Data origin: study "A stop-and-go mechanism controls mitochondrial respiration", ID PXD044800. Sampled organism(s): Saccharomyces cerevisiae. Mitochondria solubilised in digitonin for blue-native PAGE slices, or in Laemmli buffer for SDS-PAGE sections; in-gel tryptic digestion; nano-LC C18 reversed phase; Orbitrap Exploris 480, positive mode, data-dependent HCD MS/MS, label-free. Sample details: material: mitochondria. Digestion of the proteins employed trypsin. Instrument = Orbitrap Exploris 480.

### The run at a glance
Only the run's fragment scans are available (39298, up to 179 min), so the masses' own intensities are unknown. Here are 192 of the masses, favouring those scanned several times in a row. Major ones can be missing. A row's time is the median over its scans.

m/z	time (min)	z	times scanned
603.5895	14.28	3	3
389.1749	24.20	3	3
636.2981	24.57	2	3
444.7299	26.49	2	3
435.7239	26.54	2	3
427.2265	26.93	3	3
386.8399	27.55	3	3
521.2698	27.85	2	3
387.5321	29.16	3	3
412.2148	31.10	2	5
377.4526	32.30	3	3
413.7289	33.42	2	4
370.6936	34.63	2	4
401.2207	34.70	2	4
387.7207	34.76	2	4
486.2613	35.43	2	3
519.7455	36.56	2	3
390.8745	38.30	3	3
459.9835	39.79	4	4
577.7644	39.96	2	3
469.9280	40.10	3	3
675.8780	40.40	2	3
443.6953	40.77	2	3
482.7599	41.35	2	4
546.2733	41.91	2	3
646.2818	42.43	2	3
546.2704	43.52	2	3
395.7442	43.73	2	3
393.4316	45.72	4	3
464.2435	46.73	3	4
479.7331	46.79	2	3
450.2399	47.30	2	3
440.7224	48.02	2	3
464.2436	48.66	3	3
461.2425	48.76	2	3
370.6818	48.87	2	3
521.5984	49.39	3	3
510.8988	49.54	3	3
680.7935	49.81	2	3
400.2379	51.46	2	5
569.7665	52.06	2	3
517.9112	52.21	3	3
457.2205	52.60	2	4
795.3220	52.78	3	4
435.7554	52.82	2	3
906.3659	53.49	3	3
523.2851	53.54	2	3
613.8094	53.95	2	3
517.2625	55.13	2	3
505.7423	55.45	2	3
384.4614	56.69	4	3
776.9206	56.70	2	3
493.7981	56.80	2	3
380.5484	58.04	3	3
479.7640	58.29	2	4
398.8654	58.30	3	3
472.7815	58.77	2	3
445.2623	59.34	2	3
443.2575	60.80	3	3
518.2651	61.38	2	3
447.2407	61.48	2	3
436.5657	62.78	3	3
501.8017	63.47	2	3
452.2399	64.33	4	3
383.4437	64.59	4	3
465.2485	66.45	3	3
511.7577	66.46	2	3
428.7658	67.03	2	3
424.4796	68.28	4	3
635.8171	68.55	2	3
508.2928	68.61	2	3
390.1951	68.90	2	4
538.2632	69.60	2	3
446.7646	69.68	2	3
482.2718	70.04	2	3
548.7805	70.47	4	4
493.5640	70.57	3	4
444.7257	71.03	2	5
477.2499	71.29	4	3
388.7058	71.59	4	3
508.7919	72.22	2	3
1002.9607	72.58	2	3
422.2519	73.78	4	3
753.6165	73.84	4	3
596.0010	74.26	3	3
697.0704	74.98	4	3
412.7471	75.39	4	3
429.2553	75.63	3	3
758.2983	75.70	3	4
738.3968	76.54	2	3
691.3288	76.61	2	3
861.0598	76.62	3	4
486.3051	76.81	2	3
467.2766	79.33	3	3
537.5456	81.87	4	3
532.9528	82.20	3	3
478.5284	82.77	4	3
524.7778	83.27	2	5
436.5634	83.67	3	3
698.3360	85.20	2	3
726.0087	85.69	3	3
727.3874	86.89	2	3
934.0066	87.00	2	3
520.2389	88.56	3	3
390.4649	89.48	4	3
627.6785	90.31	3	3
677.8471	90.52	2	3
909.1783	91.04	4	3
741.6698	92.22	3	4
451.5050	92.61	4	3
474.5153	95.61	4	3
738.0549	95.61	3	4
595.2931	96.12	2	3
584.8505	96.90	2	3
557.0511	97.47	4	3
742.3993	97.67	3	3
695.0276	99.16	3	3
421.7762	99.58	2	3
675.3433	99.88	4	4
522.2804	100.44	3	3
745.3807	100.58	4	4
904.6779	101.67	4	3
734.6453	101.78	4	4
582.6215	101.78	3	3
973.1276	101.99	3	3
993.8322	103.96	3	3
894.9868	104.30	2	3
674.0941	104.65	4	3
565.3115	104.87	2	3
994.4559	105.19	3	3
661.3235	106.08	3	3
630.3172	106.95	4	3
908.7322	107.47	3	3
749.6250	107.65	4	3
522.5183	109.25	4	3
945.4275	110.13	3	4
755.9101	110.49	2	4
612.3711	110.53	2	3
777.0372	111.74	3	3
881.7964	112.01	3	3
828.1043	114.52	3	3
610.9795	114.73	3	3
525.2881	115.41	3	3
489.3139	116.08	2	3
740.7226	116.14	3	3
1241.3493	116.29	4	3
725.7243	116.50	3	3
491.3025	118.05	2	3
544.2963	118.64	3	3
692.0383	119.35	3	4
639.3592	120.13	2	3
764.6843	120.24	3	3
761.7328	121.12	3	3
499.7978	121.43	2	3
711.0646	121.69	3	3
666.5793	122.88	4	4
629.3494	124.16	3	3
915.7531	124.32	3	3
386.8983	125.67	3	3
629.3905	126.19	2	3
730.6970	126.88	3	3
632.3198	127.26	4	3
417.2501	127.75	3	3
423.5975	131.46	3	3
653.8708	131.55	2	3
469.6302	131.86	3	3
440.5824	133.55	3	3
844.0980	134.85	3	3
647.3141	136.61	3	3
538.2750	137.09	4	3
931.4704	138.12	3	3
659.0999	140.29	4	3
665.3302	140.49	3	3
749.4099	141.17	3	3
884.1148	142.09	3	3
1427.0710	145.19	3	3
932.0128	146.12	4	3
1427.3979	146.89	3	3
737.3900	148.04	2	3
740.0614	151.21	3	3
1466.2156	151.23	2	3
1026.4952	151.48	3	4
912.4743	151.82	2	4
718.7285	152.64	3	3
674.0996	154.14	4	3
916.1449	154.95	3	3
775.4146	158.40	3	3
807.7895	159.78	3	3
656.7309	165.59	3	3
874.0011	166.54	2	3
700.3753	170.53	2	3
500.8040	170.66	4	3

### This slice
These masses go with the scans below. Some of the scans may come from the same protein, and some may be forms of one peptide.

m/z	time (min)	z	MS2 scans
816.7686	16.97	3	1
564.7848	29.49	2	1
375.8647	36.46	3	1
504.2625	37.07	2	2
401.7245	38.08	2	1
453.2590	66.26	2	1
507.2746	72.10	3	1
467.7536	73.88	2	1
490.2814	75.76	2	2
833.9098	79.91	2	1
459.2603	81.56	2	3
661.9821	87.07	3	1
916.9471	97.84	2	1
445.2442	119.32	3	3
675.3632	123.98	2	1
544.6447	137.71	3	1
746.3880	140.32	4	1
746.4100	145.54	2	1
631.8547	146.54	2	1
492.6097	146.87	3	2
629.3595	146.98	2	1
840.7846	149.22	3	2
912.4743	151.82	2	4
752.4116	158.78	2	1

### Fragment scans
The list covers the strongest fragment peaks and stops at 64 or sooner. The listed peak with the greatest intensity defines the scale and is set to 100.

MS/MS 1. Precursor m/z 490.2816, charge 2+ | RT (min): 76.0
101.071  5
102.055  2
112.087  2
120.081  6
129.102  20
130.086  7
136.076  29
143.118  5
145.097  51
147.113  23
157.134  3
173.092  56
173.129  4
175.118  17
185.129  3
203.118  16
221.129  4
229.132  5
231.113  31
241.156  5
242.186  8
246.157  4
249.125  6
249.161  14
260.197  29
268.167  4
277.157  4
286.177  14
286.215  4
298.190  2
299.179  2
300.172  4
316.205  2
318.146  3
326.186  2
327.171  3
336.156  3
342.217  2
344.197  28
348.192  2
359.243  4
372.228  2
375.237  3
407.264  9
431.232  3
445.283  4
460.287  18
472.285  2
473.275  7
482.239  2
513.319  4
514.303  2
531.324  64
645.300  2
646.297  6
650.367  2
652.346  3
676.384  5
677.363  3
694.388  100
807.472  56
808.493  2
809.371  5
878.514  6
Peak labels:
m/z 175.118: y1
m/z 531.324: y5
m/z 694.388: y6
m/z 807.472: y7
m/z 878.514: y8
m/z 173.092: b2
m/z 286.177: b3
m/z 513.319: y5-H2O
m/z 514.303: y5-NH3
m/z 676.384: y6-H2O
m/z 677.363: y6-NH3
m/z 268.167: b3-H2O
m/z 431.232: b4-H2O
m/z 145.097: a2
m/z 157.134: int AL-CO
m/z 185.129: int AL
m/z 249.161: int LY-CO
m/z 277.157: int LY
m/z 348.192: int ALY
m/z 112.087: imm. R-NH3
m/z 136.076: imm. Y
Rank 1: TALYSVLGR
Match confidence: weak
Lower-ranked matches: TALSYVLGR - very weak

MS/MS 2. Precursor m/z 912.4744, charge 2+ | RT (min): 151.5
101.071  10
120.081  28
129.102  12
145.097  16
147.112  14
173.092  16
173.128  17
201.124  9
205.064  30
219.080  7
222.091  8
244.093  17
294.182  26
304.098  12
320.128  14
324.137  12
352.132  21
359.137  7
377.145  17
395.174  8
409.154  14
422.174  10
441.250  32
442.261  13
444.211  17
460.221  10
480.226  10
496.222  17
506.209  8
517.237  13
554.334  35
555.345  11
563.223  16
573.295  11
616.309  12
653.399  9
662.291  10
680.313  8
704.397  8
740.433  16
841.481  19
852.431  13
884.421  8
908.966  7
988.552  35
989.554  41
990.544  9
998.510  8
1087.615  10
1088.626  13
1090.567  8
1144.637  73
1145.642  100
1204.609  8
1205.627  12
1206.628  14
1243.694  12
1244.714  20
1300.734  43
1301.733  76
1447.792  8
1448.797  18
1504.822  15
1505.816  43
Peak labels:
m/z 147.112: y1
m/z 294.182: y2
m/z 441.250: y3
m/z 554.334: y4
m/z 653.399: y5
m/z 740.433: y6
m/z 841.481: y7
m/z 988.552: y8
m/z 1087.615: y9
m/z 1144.637: y10
m/z 1243.694: y11
m/z 1300.734: y12
m/z 1447.792: y13
m/z 1504.822: y14
m/z 173.092: b2
m/z 320.128: b3
m/z 377.145: b4
m/z 680.313: b7
m/z 129.102: y1-H2O
m/z 359.137: b4-H2O
m/z 460.221: b5-CH4SO
m/z 506.209: b5-H2O
m/z 517.237: b6-CH4SO
m/z 563.223: b6-H2O
m/z 616.309: b7-CH4SO
m/z 662.291: b7-H2O
m/z 145.097: a2
m/z 205.064: int M[Oxidation]G
m/z 219.080: int AM[Oxidation]
m/z 352.132: int M[Oxidation]GF
m/z 409.154: int M[Oxidation]GFG
m/z 120.081: imm. F
m/z 989.554: y8 isotope
m/z 1088.626: y9 isotope
m/z 1145.642: y10 isotope
Rank 1: TAM[Oxidation]GFGVGVFTSVLFFK
Match confidence: very strong
From: MICOS complex subunit MIC10 (MIC10, Q96VH5)

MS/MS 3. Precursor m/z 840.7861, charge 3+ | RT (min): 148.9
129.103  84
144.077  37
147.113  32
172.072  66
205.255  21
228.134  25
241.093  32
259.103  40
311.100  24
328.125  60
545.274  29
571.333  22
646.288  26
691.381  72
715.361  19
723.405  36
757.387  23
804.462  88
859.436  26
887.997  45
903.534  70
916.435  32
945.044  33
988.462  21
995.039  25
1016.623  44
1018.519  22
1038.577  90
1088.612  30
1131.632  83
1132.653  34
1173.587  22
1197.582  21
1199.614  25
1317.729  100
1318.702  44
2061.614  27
Peak labels:
m/z 147.113: y1
m/z 691.381: y6
m/z 804.462: y7
m/z 903.534: y8
m/z 1016.623: y9
m/z 1131.632: y10
m/z 1317.729: y11
m/z 723.405: y12++
m/z 887.997: y15++
m/z 995.039: y17++
m/z 1038.577: y18++
m/z 172.072: b2
m/z 259.103: b3
m/z 859.436: b9
m/z 129.103: y1-H2O
m/z 241.093: b3-H2O
m/z 328.125: b4-H2O
m/z 144.077: a2
Rank 1: NGSSVSTILDTKWDIVLSNMLVK
Match confidence: very strong
From: MICOS complex subunit MIC10 (MIC10, Q96VH5)

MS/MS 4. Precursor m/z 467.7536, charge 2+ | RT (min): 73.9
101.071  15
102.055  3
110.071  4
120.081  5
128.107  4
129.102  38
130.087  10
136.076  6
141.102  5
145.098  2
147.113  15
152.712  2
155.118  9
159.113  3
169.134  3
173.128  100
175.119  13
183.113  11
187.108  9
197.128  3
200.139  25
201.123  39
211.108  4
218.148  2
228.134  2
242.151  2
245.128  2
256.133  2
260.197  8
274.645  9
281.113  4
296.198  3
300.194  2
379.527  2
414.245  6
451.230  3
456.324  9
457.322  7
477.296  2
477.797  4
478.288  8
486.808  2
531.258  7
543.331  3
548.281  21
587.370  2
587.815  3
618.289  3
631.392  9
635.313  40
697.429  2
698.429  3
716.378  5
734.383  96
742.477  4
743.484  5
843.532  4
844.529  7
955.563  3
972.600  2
Peak labels:
m/z 175.119: y1
m/z 451.230: y3
m/z 548.281: y4
m/z 274.645: y4++
m/z 635.313: y5
m/z 734.383: y6
m/z 201.123: b2
m/z 300.194: b3
m/z 531.258: y4-NH3
m/z 618.289: y5-NH3
m/z 716.378: y6-H2O
m/z 183.113: b2-H2O
m/z 173.128: a2
m/z 159.113: int VS-CO
m/z 187.108: int VS
m/z 245.128: int PF
m/z 102.055: imm. E
m/z 120.081: imm. F
Rank 1: TVVSPFER
Match confidence: very strong
From: Uncharacterized mitochondrial carrier YPR011C (YPR011C, Q12251)

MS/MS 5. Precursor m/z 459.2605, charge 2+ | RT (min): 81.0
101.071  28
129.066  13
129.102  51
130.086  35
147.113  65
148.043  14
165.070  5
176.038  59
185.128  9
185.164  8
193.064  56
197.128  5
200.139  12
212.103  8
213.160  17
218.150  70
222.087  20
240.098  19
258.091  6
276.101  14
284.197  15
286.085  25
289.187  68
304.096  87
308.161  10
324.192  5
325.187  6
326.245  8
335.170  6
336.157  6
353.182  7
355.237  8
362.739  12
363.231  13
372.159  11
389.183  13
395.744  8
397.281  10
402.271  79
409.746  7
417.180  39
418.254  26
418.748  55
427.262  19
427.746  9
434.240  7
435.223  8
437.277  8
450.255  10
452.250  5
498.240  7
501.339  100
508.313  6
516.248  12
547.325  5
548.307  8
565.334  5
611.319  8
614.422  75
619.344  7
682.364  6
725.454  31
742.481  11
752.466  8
Peak labels:
m/z 147.113: y1
m/z 218.150: y2
m/z 289.187: y3
m/z 402.271: y4
m/z 501.339: y5
m/z 614.422: y6
m/z 742.481: y7
m/z 176.038: b1
m/z 304.096: b2
m/z 417.180: b3
m/z 516.248: b4
m/z 129.102: y1-H2O
m/z 130.086: y1-NH3
m/z 200.139: y2-H2O
m/z 725.454: y7-NH3
m/z 363.231: y7-NH3++
m/z 240.098: b2-CH4SO
m/z 286.085: b2-H2O
m/z 353.182: b3-CH4SO
m/z 452.250: b4-CH4SO
m/z 498.240: b4-H2O
m/z 565.334: b5-CH4SO
m/z 611.319: b5-H2O
m/z 682.364: b6-H2O
m/z 148.043: a1
m/z 276.101: a2
m/z 389.183: a3
m/z 427.262: precursor-CH4SO++
m/z 450.255: precursor-H2O++
m/z 185.128: int LA
m/z 185.164: int LV-CO
m/z 213.160: int LV
m/z 284.197: int VLA
m/z 326.245: int LVL
m/z 397.281: int LVLA
m/z 101.071: imm. Q
Rank 1: [Formyl]-M[Oxidation]QLVLAAK
Match confidence: strong
From: ATP synthase subunit 9, mitochondrial (OLI1, P61829)

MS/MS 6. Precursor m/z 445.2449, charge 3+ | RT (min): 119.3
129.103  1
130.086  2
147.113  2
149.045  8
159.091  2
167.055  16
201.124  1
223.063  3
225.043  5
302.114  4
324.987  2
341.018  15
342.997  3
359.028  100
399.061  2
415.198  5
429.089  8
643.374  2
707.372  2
Peak labels:
m/z 147.113: y1
m/z 707.372: y6
m/z 302.114: b2
m/z 415.198: b3
m/z 129.103: y1-H2O
m/z 130.086: y1-NH3
m/z 643.374: y6-CH4SO
m/z 159.091: imm. W
Rank 1: WDIVLSNM[Oxidation]LVK
Match confidence: strong
From: MICOS complex subunit MIC10 (MIC10, Q96VH5)

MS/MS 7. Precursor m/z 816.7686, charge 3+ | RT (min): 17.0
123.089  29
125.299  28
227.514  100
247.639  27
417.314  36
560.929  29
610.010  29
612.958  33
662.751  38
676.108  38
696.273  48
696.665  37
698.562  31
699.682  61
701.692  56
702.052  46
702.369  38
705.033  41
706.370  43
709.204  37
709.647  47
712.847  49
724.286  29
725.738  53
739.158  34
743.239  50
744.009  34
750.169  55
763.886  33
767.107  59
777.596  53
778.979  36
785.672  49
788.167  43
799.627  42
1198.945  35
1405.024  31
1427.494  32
Peak labels: nothing assigned
Rank 1: not identified

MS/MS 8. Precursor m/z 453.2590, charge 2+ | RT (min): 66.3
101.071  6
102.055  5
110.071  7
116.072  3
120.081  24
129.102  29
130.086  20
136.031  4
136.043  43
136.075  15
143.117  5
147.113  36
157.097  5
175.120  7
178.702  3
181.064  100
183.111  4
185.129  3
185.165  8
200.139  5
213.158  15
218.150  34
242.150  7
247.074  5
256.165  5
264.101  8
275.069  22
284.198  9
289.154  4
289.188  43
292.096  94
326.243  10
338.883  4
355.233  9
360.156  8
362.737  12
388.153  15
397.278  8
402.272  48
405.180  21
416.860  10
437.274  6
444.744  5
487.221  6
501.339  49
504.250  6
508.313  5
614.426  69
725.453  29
Relative to scan 5, the neutral mass is about 12.00 Da lighter. Recurring here: scan 5's y1, y2, y3, y4, y5 and y6. Moved by the same mass: scan 5's b2 to 292.096, b3 to 405.180, b4 to 504.250.
Peak labels:
m/z 147.113: y1
m/z 218.150: y2
m/z 289.188: y3
m/z 402.272: y4
m/z 501.339: y5
m/z 614.426: y6
m/z 292.096: b2
m/z 405.180: b3
m/z 504.250: b4
m/z 129.102: y1-H2O
m/z 130.086: y1-NH3
m/z 200.139: y2-H2O
m/z 725.453: y7-NH3
m/z 275.069: b2-NH3
m/z 388.153: b3-NH3
m/z 487.221: b4-NH3
m/z 136.043: a1
m/z 264.101: a2
m/z 444.744: precursor-NH3++
m/z 185.129: int LA
m/z 185.165: int LV-CO
m/z 213.158: int LV
m/z 242.150: int QL
m/z 256.165: int LAA
m/z 284.198: int VLA
m/z 326.243: int LVL
m/z 355.233: int VLAA
m/z 397.278: int LVLA
m/z 101.071: imm. Q
Rank 1: M[Dioxidation]QLVLAAK
Match confidence: strong
From: ATP synthase subunit 9, mitochondrial (OLI1, P61829)

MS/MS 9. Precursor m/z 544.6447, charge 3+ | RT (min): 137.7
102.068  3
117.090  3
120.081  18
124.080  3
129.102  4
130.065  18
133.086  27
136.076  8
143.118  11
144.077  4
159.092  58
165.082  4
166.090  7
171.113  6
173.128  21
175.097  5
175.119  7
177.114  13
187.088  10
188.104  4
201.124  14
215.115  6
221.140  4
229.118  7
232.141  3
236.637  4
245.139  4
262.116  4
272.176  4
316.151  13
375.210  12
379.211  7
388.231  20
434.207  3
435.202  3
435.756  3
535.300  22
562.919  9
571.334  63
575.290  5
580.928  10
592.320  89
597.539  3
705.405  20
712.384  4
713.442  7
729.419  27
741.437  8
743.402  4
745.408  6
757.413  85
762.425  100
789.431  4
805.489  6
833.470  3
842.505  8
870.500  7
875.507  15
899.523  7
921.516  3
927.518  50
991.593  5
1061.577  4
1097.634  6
Peak labels:
m/z 175.119: y1
m/z 232.141: y2
m/z 388.231: y4
m/z 535.300: y5
m/z 592.320: y6
m/z 705.405: y7
m/z 762.425: y8
m/z 875.507: y9
m/z 1061.577: y10
m/z 375.210: b3
m/z 236.637: b4++
m/z 571.334: b5
m/z 757.413: b6
m/z 379.211: b6++
m/z 870.500: b7
m/z 435.756: b7++
m/z 927.518: b8
m/z 1097.634: b10
m/z 215.115: y2-NH3
m/z 575.290: y6-NH3
m/z 745.408: y8-NH3
m/z 729.419: a6
m/z 842.505: a7
m/z 899.523: a8
m/z 143.118: int LG-CO
m/z 171.113: int LG
m/z 120.081: imm. F
m/z 159.092: imm. W
Rank 1: RAFPVWLGIGFGVGR
Match confidence: very strong
From: MICOS complex subunit MIC10 (MIC10, Q96VH5)

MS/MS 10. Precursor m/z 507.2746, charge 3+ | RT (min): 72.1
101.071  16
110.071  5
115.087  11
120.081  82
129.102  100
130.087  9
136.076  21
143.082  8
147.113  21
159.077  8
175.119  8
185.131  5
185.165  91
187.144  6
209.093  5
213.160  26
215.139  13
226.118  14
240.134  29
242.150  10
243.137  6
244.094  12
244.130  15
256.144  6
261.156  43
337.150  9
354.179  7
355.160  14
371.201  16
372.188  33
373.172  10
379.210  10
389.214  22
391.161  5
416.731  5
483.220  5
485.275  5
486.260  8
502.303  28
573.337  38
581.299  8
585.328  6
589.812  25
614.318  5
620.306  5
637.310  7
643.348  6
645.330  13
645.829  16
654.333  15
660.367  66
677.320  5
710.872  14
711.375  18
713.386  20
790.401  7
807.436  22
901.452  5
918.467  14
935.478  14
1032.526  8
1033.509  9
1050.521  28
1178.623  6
Peak labels:
m/z 147.113: y1
m/z 261.156: y2
m/z 389.214: y3
m/z 502.303: y4
m/z 573.337: y5
m/z 660.367: y6
m/z 807.436: y7
m/z 1050.521: y9
m/z 1178.623: y10
m/z 589.812: y10++
m/z 654.333: y11++
m/z 710.872: y12++
m/z 213.160: b2
m/z 585.328: b5
m/z 713.386: b6
m/z 129.102: y1-H2O
m/z 130.087: y1-NH3
m/z 244.130: y2-NH3
m/z 371.201: y3-H2O
m/z 372.188: y3-NH3
m/z 485.275: y4-NH3
m/z 243.137: y4-NH3++
m/z 643.348: y6-NH3
m/z 918.467: y8-NH3
m/z 581.299: y10-NH3++
m/z 645.330: y11-H2O++
m/z 185.165: a2
m/z 159.077: int SA
m/z 242.150: int LQ
m/z 244.094: int DQ
m/z 355.160: int EKD-H2O
m/z 373.172: int EKD
m/z 391.161: int DQF
m/z 101.071: imm. Q
m/z 120.081: imm. F
m/z 645.829: y11-H2O++ isotope
m/z 711.375: y12++ isotope
Rank 1: VLEKDQFSALQNK
Match confidence: very strong
From: Uncharacterized mitochondrial outer membrane protein YPR098C (YPR098C, Q06089)

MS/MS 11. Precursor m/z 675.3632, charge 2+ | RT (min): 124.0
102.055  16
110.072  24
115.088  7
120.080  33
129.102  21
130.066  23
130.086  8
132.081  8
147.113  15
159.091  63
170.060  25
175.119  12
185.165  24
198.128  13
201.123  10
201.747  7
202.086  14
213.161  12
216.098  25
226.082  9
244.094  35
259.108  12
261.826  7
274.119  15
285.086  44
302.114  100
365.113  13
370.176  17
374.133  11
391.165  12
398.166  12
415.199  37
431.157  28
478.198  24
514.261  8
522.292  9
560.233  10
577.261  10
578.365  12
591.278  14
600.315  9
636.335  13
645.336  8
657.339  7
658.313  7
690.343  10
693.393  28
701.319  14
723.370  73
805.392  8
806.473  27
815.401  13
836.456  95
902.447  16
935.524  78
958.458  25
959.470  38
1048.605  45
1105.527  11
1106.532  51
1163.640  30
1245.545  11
Compared with scan 6, the neutral mass is about 16.00 Da heavier. Shared peaks include that scan's b2, b3 and y1. Shifted by that mass: that scan's y6 to 723.370.
Peak labels:
m/z 147.113: y1
m/z 522.292: y4
m/z 636.335: y5
m/z 723.370: y6
m/z 836.456: y7
m/z 935.524: y8
m/z 1048.605: y9
m/z 1163.640: y10
m/z 302.114: b2
m/z 415.199: b3
m/z 514.261: b4
m/z 129.102: y1-H2O
m/z 130.086: y1-NH3
m/z 274.119: a2
m/z 185.165: int IV-CO
m/z 201.123: int LS
m/z 213.161: int IV
m/z 365.113: int SNM[Dioxidation]
m/z 391.165: int NM[Dioxidation]L
m/z 478.198: int LSNM[Dioxidation]
m/z 159.091: imm. W
Rank 1: WDIVLSNM[Dioxidation]LVK
Match confidence: strong
From: MICOS complex subunit MIC10 (MIC10, Q96VH5)

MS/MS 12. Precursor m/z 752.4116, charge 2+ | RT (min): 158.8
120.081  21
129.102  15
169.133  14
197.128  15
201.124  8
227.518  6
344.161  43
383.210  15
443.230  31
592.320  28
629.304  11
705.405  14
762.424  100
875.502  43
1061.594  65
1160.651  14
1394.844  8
Peak labels:
m/z 592.320: y6
m/z 705.405: y7
m/z 762.424: y8
m/z 875.502: y9
m/z 1061.594: y10
m/z 1160.651: y11
m/z 344.161: b3
m/z 443.230: b4
m/z 629.304: b5
m/z 169.133: int PV-CO
m/z 197.128: int PV
m/z 383.210: int PVW
m/z 120.081: imm. F
Rank 1: [Formyl]-AFPVWLGIGFGVGR
Match confidence: weak
From: MICOS complex subunit MIC10 (MIC10, Q96VH5), if the peptide is right

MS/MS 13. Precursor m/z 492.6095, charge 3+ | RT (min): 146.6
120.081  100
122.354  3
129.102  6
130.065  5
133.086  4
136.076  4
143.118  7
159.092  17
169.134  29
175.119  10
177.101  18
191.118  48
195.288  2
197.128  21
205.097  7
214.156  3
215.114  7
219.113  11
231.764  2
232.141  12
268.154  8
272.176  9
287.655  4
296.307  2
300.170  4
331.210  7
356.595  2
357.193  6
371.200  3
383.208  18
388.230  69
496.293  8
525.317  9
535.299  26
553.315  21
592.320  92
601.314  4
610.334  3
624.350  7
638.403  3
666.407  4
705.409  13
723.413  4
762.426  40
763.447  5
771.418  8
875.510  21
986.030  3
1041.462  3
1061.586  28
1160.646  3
Against scan 9, the neutral mass is about 156.11 Da lighter. The peaks in common include that scan's y2, y4, y5, y6, y7, y8, y9 and y10. Moved by the same mass: scan 9's b6 to 601.314 (b5 here), b8 to 771.418 (b7 here).
Peak labels:
m/z 175.119: y1
m/z 232.141: y2
m/z 331.210: y3
m/z 388.230: y4
m/z 535.299: y5
m/z 268.154: y5++
m/z 592.320: y6
m/z 705.409: y7
m/z 762.426: y8
m/z 875.510: y9
m/z 1061.586: y10
m/z 219.113: b2
m/z 601.314: b5
m/z 771.418: b7
m/z 215.114: y2-NH3
m/z 371.200: y4-NH3
m/z 191.118: a2
m/z 169.134: int PV-CO
m/z 177.101: int GF-CO
m/z 197.128: int PV
m/z 205.097: int GF
m/z 272.176: int WL-CO
m/z 300.170: int WL
m/z 357.193: int WLG
m/z 383.208: int PVW
m/z 496.293: int PVWL
m/z 553.315: int PVWLG
m/z 120.081: imm. F
m/z 159.092: imm. W
Rank 1: AFPVWLGIGFGVGR
Match confidence: very strong
From: MICOS complex subunit MIC10 (MIC10, Q96VH5)

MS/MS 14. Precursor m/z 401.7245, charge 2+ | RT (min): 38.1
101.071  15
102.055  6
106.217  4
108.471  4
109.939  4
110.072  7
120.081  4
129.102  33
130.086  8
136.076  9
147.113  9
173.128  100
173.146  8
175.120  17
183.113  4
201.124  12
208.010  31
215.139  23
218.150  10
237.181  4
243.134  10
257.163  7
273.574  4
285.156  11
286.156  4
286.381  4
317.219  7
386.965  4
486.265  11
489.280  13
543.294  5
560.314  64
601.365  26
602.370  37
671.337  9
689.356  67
Peak labels:
m/z 175.120: y1
m/z 489.280: y4
m/z 560.314: y5
m/z 689.356: y6
m/z 243.134: b2
m/z 543.294: y5-NH3
m/z 671.337: y6-H2O
m/z 215.139: a2
m/z 102.055: imm. E
Rank 1: IEASNIR
Match confidence: strong
From: Altered inheritance of mitochondria protein 23, mitochondrial (AIM23, P47015)

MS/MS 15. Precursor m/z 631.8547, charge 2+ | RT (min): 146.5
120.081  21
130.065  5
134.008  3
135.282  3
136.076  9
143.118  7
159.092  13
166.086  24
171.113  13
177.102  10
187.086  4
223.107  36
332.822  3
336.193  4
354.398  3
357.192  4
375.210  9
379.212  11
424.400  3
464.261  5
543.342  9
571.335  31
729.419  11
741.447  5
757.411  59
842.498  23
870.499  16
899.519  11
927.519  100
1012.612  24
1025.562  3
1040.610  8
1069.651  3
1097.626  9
Against scan 9, this peptide measures about 369.22 Da lighter. Shared peaks include scan 9's b3, b5, b6, b6++, b7, b8 and b10. Moved by the same mass: scan 9's y5 to 166.086 (y1 here), y6 to 223.107 (y2 here), y7 to 336.193 (y3 here).
Peak labels:
m/z 166.086: y1
m/z 223.107: y2
m/z 336.193: y3
m/z 375.210: b3
m/z 571.335: b5
m/z 757.411: b6
m/z 379.212: b6++
m/z 870.499: b7
m/z 927.519: b8
m/z 464.261: b8++
m/z 1040.610: b9
m/z 1097.626: b10
m/z 543.342: a5
m/z 729.419: a6
m/z 899.519: a8
m/z 1012.612: a9
m/z 143.118: int LG-CO
m/z 171.113: int LG
m/z 357.192: int WLG
m/z 120.081: imm. F
m/z 159.092: imm. W
Rank 1: RAFPVWLGIGF
Match confidence: very strong
From: MICOS complex subunit MIC10 (MIC10, Q96VH5)

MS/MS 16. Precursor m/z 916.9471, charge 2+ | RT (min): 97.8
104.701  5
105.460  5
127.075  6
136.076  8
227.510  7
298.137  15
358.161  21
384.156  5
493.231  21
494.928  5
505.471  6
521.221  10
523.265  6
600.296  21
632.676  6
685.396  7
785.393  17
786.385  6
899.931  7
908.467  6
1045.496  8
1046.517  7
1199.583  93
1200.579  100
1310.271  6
Peak labels: nothing assigned
Rank 1: unassigned

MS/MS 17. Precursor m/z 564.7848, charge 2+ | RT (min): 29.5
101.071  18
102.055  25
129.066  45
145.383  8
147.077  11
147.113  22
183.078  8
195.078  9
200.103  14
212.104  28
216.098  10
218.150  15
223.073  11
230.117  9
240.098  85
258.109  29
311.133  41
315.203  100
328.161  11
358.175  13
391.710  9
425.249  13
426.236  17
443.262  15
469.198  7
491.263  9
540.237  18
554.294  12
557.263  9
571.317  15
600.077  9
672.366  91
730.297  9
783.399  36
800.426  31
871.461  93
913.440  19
Peak labels:
m/z 147.113: y1
m/z 218.150: y2
m/z 315.203: y3
m/z 443.262: y4
m/z 571.317: y5
m/z 672.366: y6
m/z 800.426: y7
m/z 871.461: y8
m/z 258.109: b2
m/z 425.249: y4-H2O
m/z 426.236: y4-NH3
m/z 554.294: y5-NH3
m/z 783.399: y7-NH3
m/z 391.710: y7-H2O++
m/z 491.263: y9-H2O++
m/z 240.098: b2-H2O
m/z 311.133: b3-H2O
m/z 540.237: b5-H2O
m/z 102.055: a1
m/z 230.117: a2
m/z 200.103: int QA
m/z 328.161: int QAQ
m/z 358.175: int QTQ
m/z 101.071: imm. Q
Rank 1: EQAQTQQPAK
Match confidence: very strong
From: MICOS complex subunit MIC10 (MIC10, Q96VH5)

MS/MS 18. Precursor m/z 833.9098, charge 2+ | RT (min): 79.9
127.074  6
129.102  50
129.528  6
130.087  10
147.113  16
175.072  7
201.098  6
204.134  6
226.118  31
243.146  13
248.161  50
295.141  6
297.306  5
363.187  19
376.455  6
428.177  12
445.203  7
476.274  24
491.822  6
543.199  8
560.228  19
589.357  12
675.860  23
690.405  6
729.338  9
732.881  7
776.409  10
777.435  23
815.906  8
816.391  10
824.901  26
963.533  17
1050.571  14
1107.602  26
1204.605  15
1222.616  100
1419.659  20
Peak labels:
m/z 147.113: y1
m/z 248.161: y2
m/z 363.187: y3
m/z 476.274: y4
m/z 589.357: y5
m/z 690.405: y6
m/z 777.435: y7
m/z 963.533: y9
m/z 1050.571: y10
m/z 1107.602: y11
m/z 1222.616: y12
m/z 675.860: y13++
m/z 732.881: y14++
m/z 445.203: b4
m/z 560.228: b5
m/z 1419.659: b14
m/z 129.102: y1-H2O
m/z 130.087: y1-NH3
m/z 1204.605: y12-H2O
m/z 428.177: b4-NH3
m/z 543.199: b5-NH3
m/z 175.072: a2
m/z 824.901: precursor-H2O++
m/z 243.146: int NK
Rank 1: DSNKN[Deamidated]GSSVSTILDTK
Match confidence: very strong
From: MICOS complex subunit MIC10 (MIC10, Q96VH5)

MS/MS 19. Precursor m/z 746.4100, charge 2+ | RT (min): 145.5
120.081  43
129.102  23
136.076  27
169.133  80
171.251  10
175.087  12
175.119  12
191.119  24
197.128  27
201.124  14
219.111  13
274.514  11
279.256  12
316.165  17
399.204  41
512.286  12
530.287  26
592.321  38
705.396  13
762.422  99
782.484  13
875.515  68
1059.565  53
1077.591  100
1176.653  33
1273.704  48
Relative to scan 13, this peptide measures about 16.00 Da heavier. Shared peaks include that scan's b2, y1, y6, y7, y8 and y9. Shifted by that mass: scan 13's y10 to 1077.591.
Peak labels:
m/z 175.119: y1
m/z 592.321: y6
m/z 705.396: y7
m/z 762.422: y8
m/z 875.515: y9
m/z 1077.591: y10
m/z 1176.653: y11
m/z 1273.704: y12
m/z 219.111: b2
m/z 316.165: b3
m/z 191.119: a2
m/z 169.133: int PV-CO
m/z 197.128: int PV
m/z 399.204: int PVW[Oxidation]
m/z 512.286: int PVW[Oxidation]L
m/z 120.081: imm. F
Rank 1: AFPVW[Oxidation]LGIGFGVGR
Match confidence: strong
From: MICOS complex subunit MIC10 (MIC10, Q96VH5)

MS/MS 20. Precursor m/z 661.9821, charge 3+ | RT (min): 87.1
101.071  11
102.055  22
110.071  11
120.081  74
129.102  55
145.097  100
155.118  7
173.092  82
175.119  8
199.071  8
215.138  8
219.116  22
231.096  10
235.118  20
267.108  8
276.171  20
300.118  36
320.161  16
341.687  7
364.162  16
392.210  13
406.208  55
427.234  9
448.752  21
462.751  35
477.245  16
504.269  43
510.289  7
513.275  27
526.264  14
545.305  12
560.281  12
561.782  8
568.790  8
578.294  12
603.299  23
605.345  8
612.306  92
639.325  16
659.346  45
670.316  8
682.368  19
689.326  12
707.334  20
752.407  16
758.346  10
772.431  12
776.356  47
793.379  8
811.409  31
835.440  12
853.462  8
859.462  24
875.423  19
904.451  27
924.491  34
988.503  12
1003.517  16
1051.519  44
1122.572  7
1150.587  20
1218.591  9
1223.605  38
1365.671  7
Peak labels:
m/z 175.119: y1
m/z 545.305: y4
m/z 659.346: y5
m/z 772.431: y6
m/z 859.462: y7
m/z 988.503: y8
m/z 1218.591: y10
m/z 1365.671: y11
m/z 219.116: a2
m/z 101.071: imm. Q
m/z 102.055: imm. E
m/z 120.081: imm. F
Rank 1: M[Oxidation]VDEKFTEESINEQIR
Match confidence: very strong
From: Cytochrome B pre-mRNA-processing protein 6 (CBP6, P07253)

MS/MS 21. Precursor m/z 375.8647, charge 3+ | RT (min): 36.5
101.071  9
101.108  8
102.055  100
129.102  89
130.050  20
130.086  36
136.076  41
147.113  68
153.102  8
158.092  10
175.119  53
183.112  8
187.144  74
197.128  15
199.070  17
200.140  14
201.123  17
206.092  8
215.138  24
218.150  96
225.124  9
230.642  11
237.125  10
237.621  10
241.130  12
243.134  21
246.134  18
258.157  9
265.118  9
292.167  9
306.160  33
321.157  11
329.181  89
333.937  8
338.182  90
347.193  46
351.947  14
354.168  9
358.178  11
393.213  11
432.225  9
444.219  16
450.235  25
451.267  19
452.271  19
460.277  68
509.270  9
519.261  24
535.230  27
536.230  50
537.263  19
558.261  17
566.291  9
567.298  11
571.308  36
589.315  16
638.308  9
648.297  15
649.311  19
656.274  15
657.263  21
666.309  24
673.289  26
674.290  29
Peak labels:
m/z 147.113: y1
m/z 218.150: y2
m/z 347.193: y3
m/z 460.277: y4
m/z 230.642: y4++
m/z 589.315: y5
m/z 292.167: b2
m/z 393.213: b3
m/z 450.235: b4
m/z 537.263: b5
m/z 666.309: b6
m/z 129.102: y1-H2O
m/z 130.086: y1-NH3
m/z 200.140: y2-H2O
m/z 201.123: y2-NH3
m/z 329.181: y3-H2O
m/z 571.308: y5-H2O
m/z 432.225: b4-H2O
m/z 519.261: b5-H2O
m/z 648.297: b6-H2O
m/z 101.108: a1
m/z 509.270: a5
m/z 215.138: int EL-CO
m/z 225.124: int EL-H2O
m/z 237.125: int YT-CO
m/z 243.134: int EL
m/z 265.118: int YT
m/z 102.055: imm. E
m/z 136.076: imm. Y
Rank 1: KYTGSELEAK
Match confidence: very strong
From: Uncharacterized mitochondrial outer membrane protein YPR098C (YPR098C, Q06089)
Likely interfering peptide: TREGNDLYR, 3+, precursor 375.19. Ions: y1 175.119, b2 258.157, y2 338.182, b4 444.219, y3 451.267, b5 558.261, y4 566.291, b6 673.289

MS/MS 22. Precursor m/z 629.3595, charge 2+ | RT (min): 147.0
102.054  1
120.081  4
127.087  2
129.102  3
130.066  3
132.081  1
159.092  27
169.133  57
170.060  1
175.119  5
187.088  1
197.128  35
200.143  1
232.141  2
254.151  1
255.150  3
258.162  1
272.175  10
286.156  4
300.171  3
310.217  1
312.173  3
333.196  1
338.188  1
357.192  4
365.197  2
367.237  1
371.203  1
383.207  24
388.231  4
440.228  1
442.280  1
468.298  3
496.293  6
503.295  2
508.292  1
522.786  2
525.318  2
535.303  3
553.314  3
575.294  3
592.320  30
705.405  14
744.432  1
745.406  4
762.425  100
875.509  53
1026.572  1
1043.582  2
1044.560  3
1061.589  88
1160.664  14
Relative to scan 13, the neutral mass is about 218.10 Da lighter. Recurring here: scan 13's y2, y4, y5, y6, y7, y8, y9 and y10. Shifted by that mass: scan 13's b5 to 383.207 (b3 here), b7 to 553.314 (b5 here).
Peak labels:
m/z 175.119: y1
m/z 232.141: y2
m/z 388.231: y4
m/z 535.303: y5
m/z 592.320: y6
m/z 705.405: y7
m/z 762.425: y8
m/z 875.509: y9
m/z 1061.589: y10
m/z 1160.664: y11
m/z 197.128: b2
m/z 383.207: b3
m/z 496.293: b4
m/z 553.314: b5
m/z 1026.572: b10
m/z 371.203: y4-NH3
m/z 575.294: y6-NH3
m/z 745.406: y8-NH3
m/z 1044.560: y10-NH3
m/z 522.786: y10-NH3++
m/z 365.197: b3-H2O
m/z 169.133: a2
m/z 468.298: a4
m/z 525.318: a5
m/z 258.162: int VW-CO
m/z 272.175: int WL-CO
m/z 286.156: int VW
m/z 300.171: int WL
m/z 357.192: int WLG
m/z 120.081: imm. F
m/z 159.092: imm. W
Rank 1: PVWLGIGFGVGR
Match confidence: very strong
From: MICOS complex subunit MIC10 (MIC10, Q96VH5)

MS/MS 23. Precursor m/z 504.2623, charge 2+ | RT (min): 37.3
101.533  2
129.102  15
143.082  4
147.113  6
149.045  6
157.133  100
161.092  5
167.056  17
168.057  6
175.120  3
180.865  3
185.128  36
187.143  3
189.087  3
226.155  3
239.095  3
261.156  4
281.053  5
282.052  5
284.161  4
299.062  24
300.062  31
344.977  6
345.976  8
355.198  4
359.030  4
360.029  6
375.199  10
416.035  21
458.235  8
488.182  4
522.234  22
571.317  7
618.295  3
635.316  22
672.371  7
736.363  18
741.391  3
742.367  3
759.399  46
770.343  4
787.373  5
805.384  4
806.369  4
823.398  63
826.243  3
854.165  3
Peak labels:
m/z 147.113: y1
m/z 261.156: y2
m/z 375.199: y3
m/z 522.234: y4
m/z 635.316: y5
m/z 736.363: y6
m/z 823.398: y7
m/z 185.128: b2
m/z 129.102: y1-H2O
m/z 458.235: y4-CH4SO
m/z 571.317: y5-CH4SO
m/z 618.295: y5-NH3
m/z 672.371: y6-CH4SO
m/z 759.399: y7-CH4SO
m/z 805.384: y7-H2O
m/z 806.369: y7-NH3
m/z 355.198: b4-H2O
m/z 157.133: a2
m/z 161.092: int ST-CO
m/z 189.087: int ST
Rank 1: ALSTIM[Oxidation]NNK
Match confidence: very strong
From: Cytochrome B pre-mRNA-processing protein 6 (CBP6, P07253)

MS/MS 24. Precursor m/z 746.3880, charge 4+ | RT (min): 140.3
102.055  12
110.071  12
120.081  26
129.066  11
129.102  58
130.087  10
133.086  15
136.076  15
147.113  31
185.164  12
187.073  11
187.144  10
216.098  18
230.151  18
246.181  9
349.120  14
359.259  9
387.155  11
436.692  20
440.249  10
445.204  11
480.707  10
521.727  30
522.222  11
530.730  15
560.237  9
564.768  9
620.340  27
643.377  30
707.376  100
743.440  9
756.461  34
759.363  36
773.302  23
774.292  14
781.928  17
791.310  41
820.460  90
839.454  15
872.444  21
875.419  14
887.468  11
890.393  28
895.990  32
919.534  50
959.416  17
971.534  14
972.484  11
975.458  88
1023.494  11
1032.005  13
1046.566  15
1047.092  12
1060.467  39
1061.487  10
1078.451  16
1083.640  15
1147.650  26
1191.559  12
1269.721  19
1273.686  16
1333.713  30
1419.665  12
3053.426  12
Peak labels:
m/z 147.113: y1
m/z 246.181: y2
m/z 359.259: y3
m/z 620.340: y5
m/z 707.376: y6
m/z 820.460: y7
m/z 919.534: y8
m/z 1147.650: y10
m/z 1333.713: y11
m/z 781.928: y13++
m/z 839.454: y14++
m/z 895.990: y15++
m/z 1046.566: y18++
m/z 445.204: b4
m/z 560.237: b5
m/z 791.310: b8
m/z 890.393: b9
m/z 1078.451: b11
m/z 1191.559: b12
m/z 1419.665: b14
m/z 975.458: b18++
m/z 1032.005: b19++
m/z 129.102: y1-H2O
m/z 130.087: y1-NH3
m/z 643.377: y6-CH4SO
m/z 756.461: y7-CH4SO
m/z 1083.640: y10-CH4SO
m/z 1269.721: y11-CH4SO
m/z 887.468: y15-NH3++
m/z 773.302: b8-H2O
m/z 774.292: b8-NH3
m/z 387.155: b8-H2O++
m/z 436.692: b9-H2O++
m/z 959.416: b10-H2O
m/z 480.707: b10-NH3++
m/z 1060.467: b11-H2O
m/z 530.730: b11-H2O++
m/z 1023.494: b19-NH3++
m/z 230.151: int TK
m/z 349.120: int SNM[Oxidation]
Rank 1: DSNKN[Deamidated]GSSVSTILDTKWDIVLSNM[Oxidation]LVK via the M+1 peak
Match confidence: strong
From: MICOS complex subunit MIC10 (MIC10, Q96VH5)

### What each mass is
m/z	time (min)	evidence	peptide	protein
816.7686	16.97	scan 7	unknown	-
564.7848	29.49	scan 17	EQAQTQQPAK	MIC10
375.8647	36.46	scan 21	KYTGSELEAK	YPR098C
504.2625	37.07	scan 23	ALSTIM[Oxidation]NNK	CBP6
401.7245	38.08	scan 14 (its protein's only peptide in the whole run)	IEASNIR	AIM23 (rests on one peptide)
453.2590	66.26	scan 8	M[Dioxidation]QLVLAAK	OLI1
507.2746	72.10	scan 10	VLEKDQFSALQNK	YPR098C
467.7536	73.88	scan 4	TVVSPFER	YPR011C
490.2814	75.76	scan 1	TALYSVLGR (uncertain)	-
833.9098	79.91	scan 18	DSNKN[Deamidated]GSSVSTILDTK	MIC10
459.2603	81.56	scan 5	[Formyl]-M[Oxidation]QLVLAAK	OLI1
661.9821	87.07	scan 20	M[Oxidation]VDEKFTEESINEQIR	CBP6
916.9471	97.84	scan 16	unknown	-
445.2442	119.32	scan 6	WDIVLSNM[Oxidation]LVK	MIC10
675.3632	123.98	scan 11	WDIVLSNM[Dioxidation]LVK	MIC10
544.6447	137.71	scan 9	RAFPVWLGIGFGVGR	MIC10
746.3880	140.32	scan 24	DSNKN[Deamidated]GSSVSTILDTKWDIVLSNM[Oxidation]LVK via the M+1 peak	MIC10
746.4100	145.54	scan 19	AFPVW[Oxidation]LGIGFGVGR	MIC10
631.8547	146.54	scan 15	RAFPVWLGIGF	MIC10
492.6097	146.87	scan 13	AFPVWLGIGFGVGR	MIC10
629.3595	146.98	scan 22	PVWLGIGFGVGR	MIC10
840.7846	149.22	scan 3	NGSSVSTILDTKWDIVLSNMLVK	MIC10
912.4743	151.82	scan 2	TAM[Oxidation]GFGVGVFTSVLFFK	MIC10
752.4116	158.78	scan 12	[Formyl]-AFPVWLGIGFGVGR (only a guess)	MIC10, if the peptide is right

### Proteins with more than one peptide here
- Scans 2, 3, 6, 9, 11, 13, 15, 17, 18, 19, 22 and 24: 10 peptides of MICOS complex subunit MIC10 (MIC10, Q96VH5). These scans cover residues 3-12, 18-61 and 63-77 of its 97 residues. Scan 12 may belong here too.
- Scans 10 and 21: 2 peptides of Uncharacterized mitochondrial outer membrane protein YPR098C (YPR098C, Q06089). These scans cover residues 34-46 and 109-118 of its 161 residues.
- Scans 20 and 23: 2 peptides of Cytochrome B pre-mRNA-processing protein 6 (CBP6, P07253). These scans cover residues 91-115 of its 162 residues.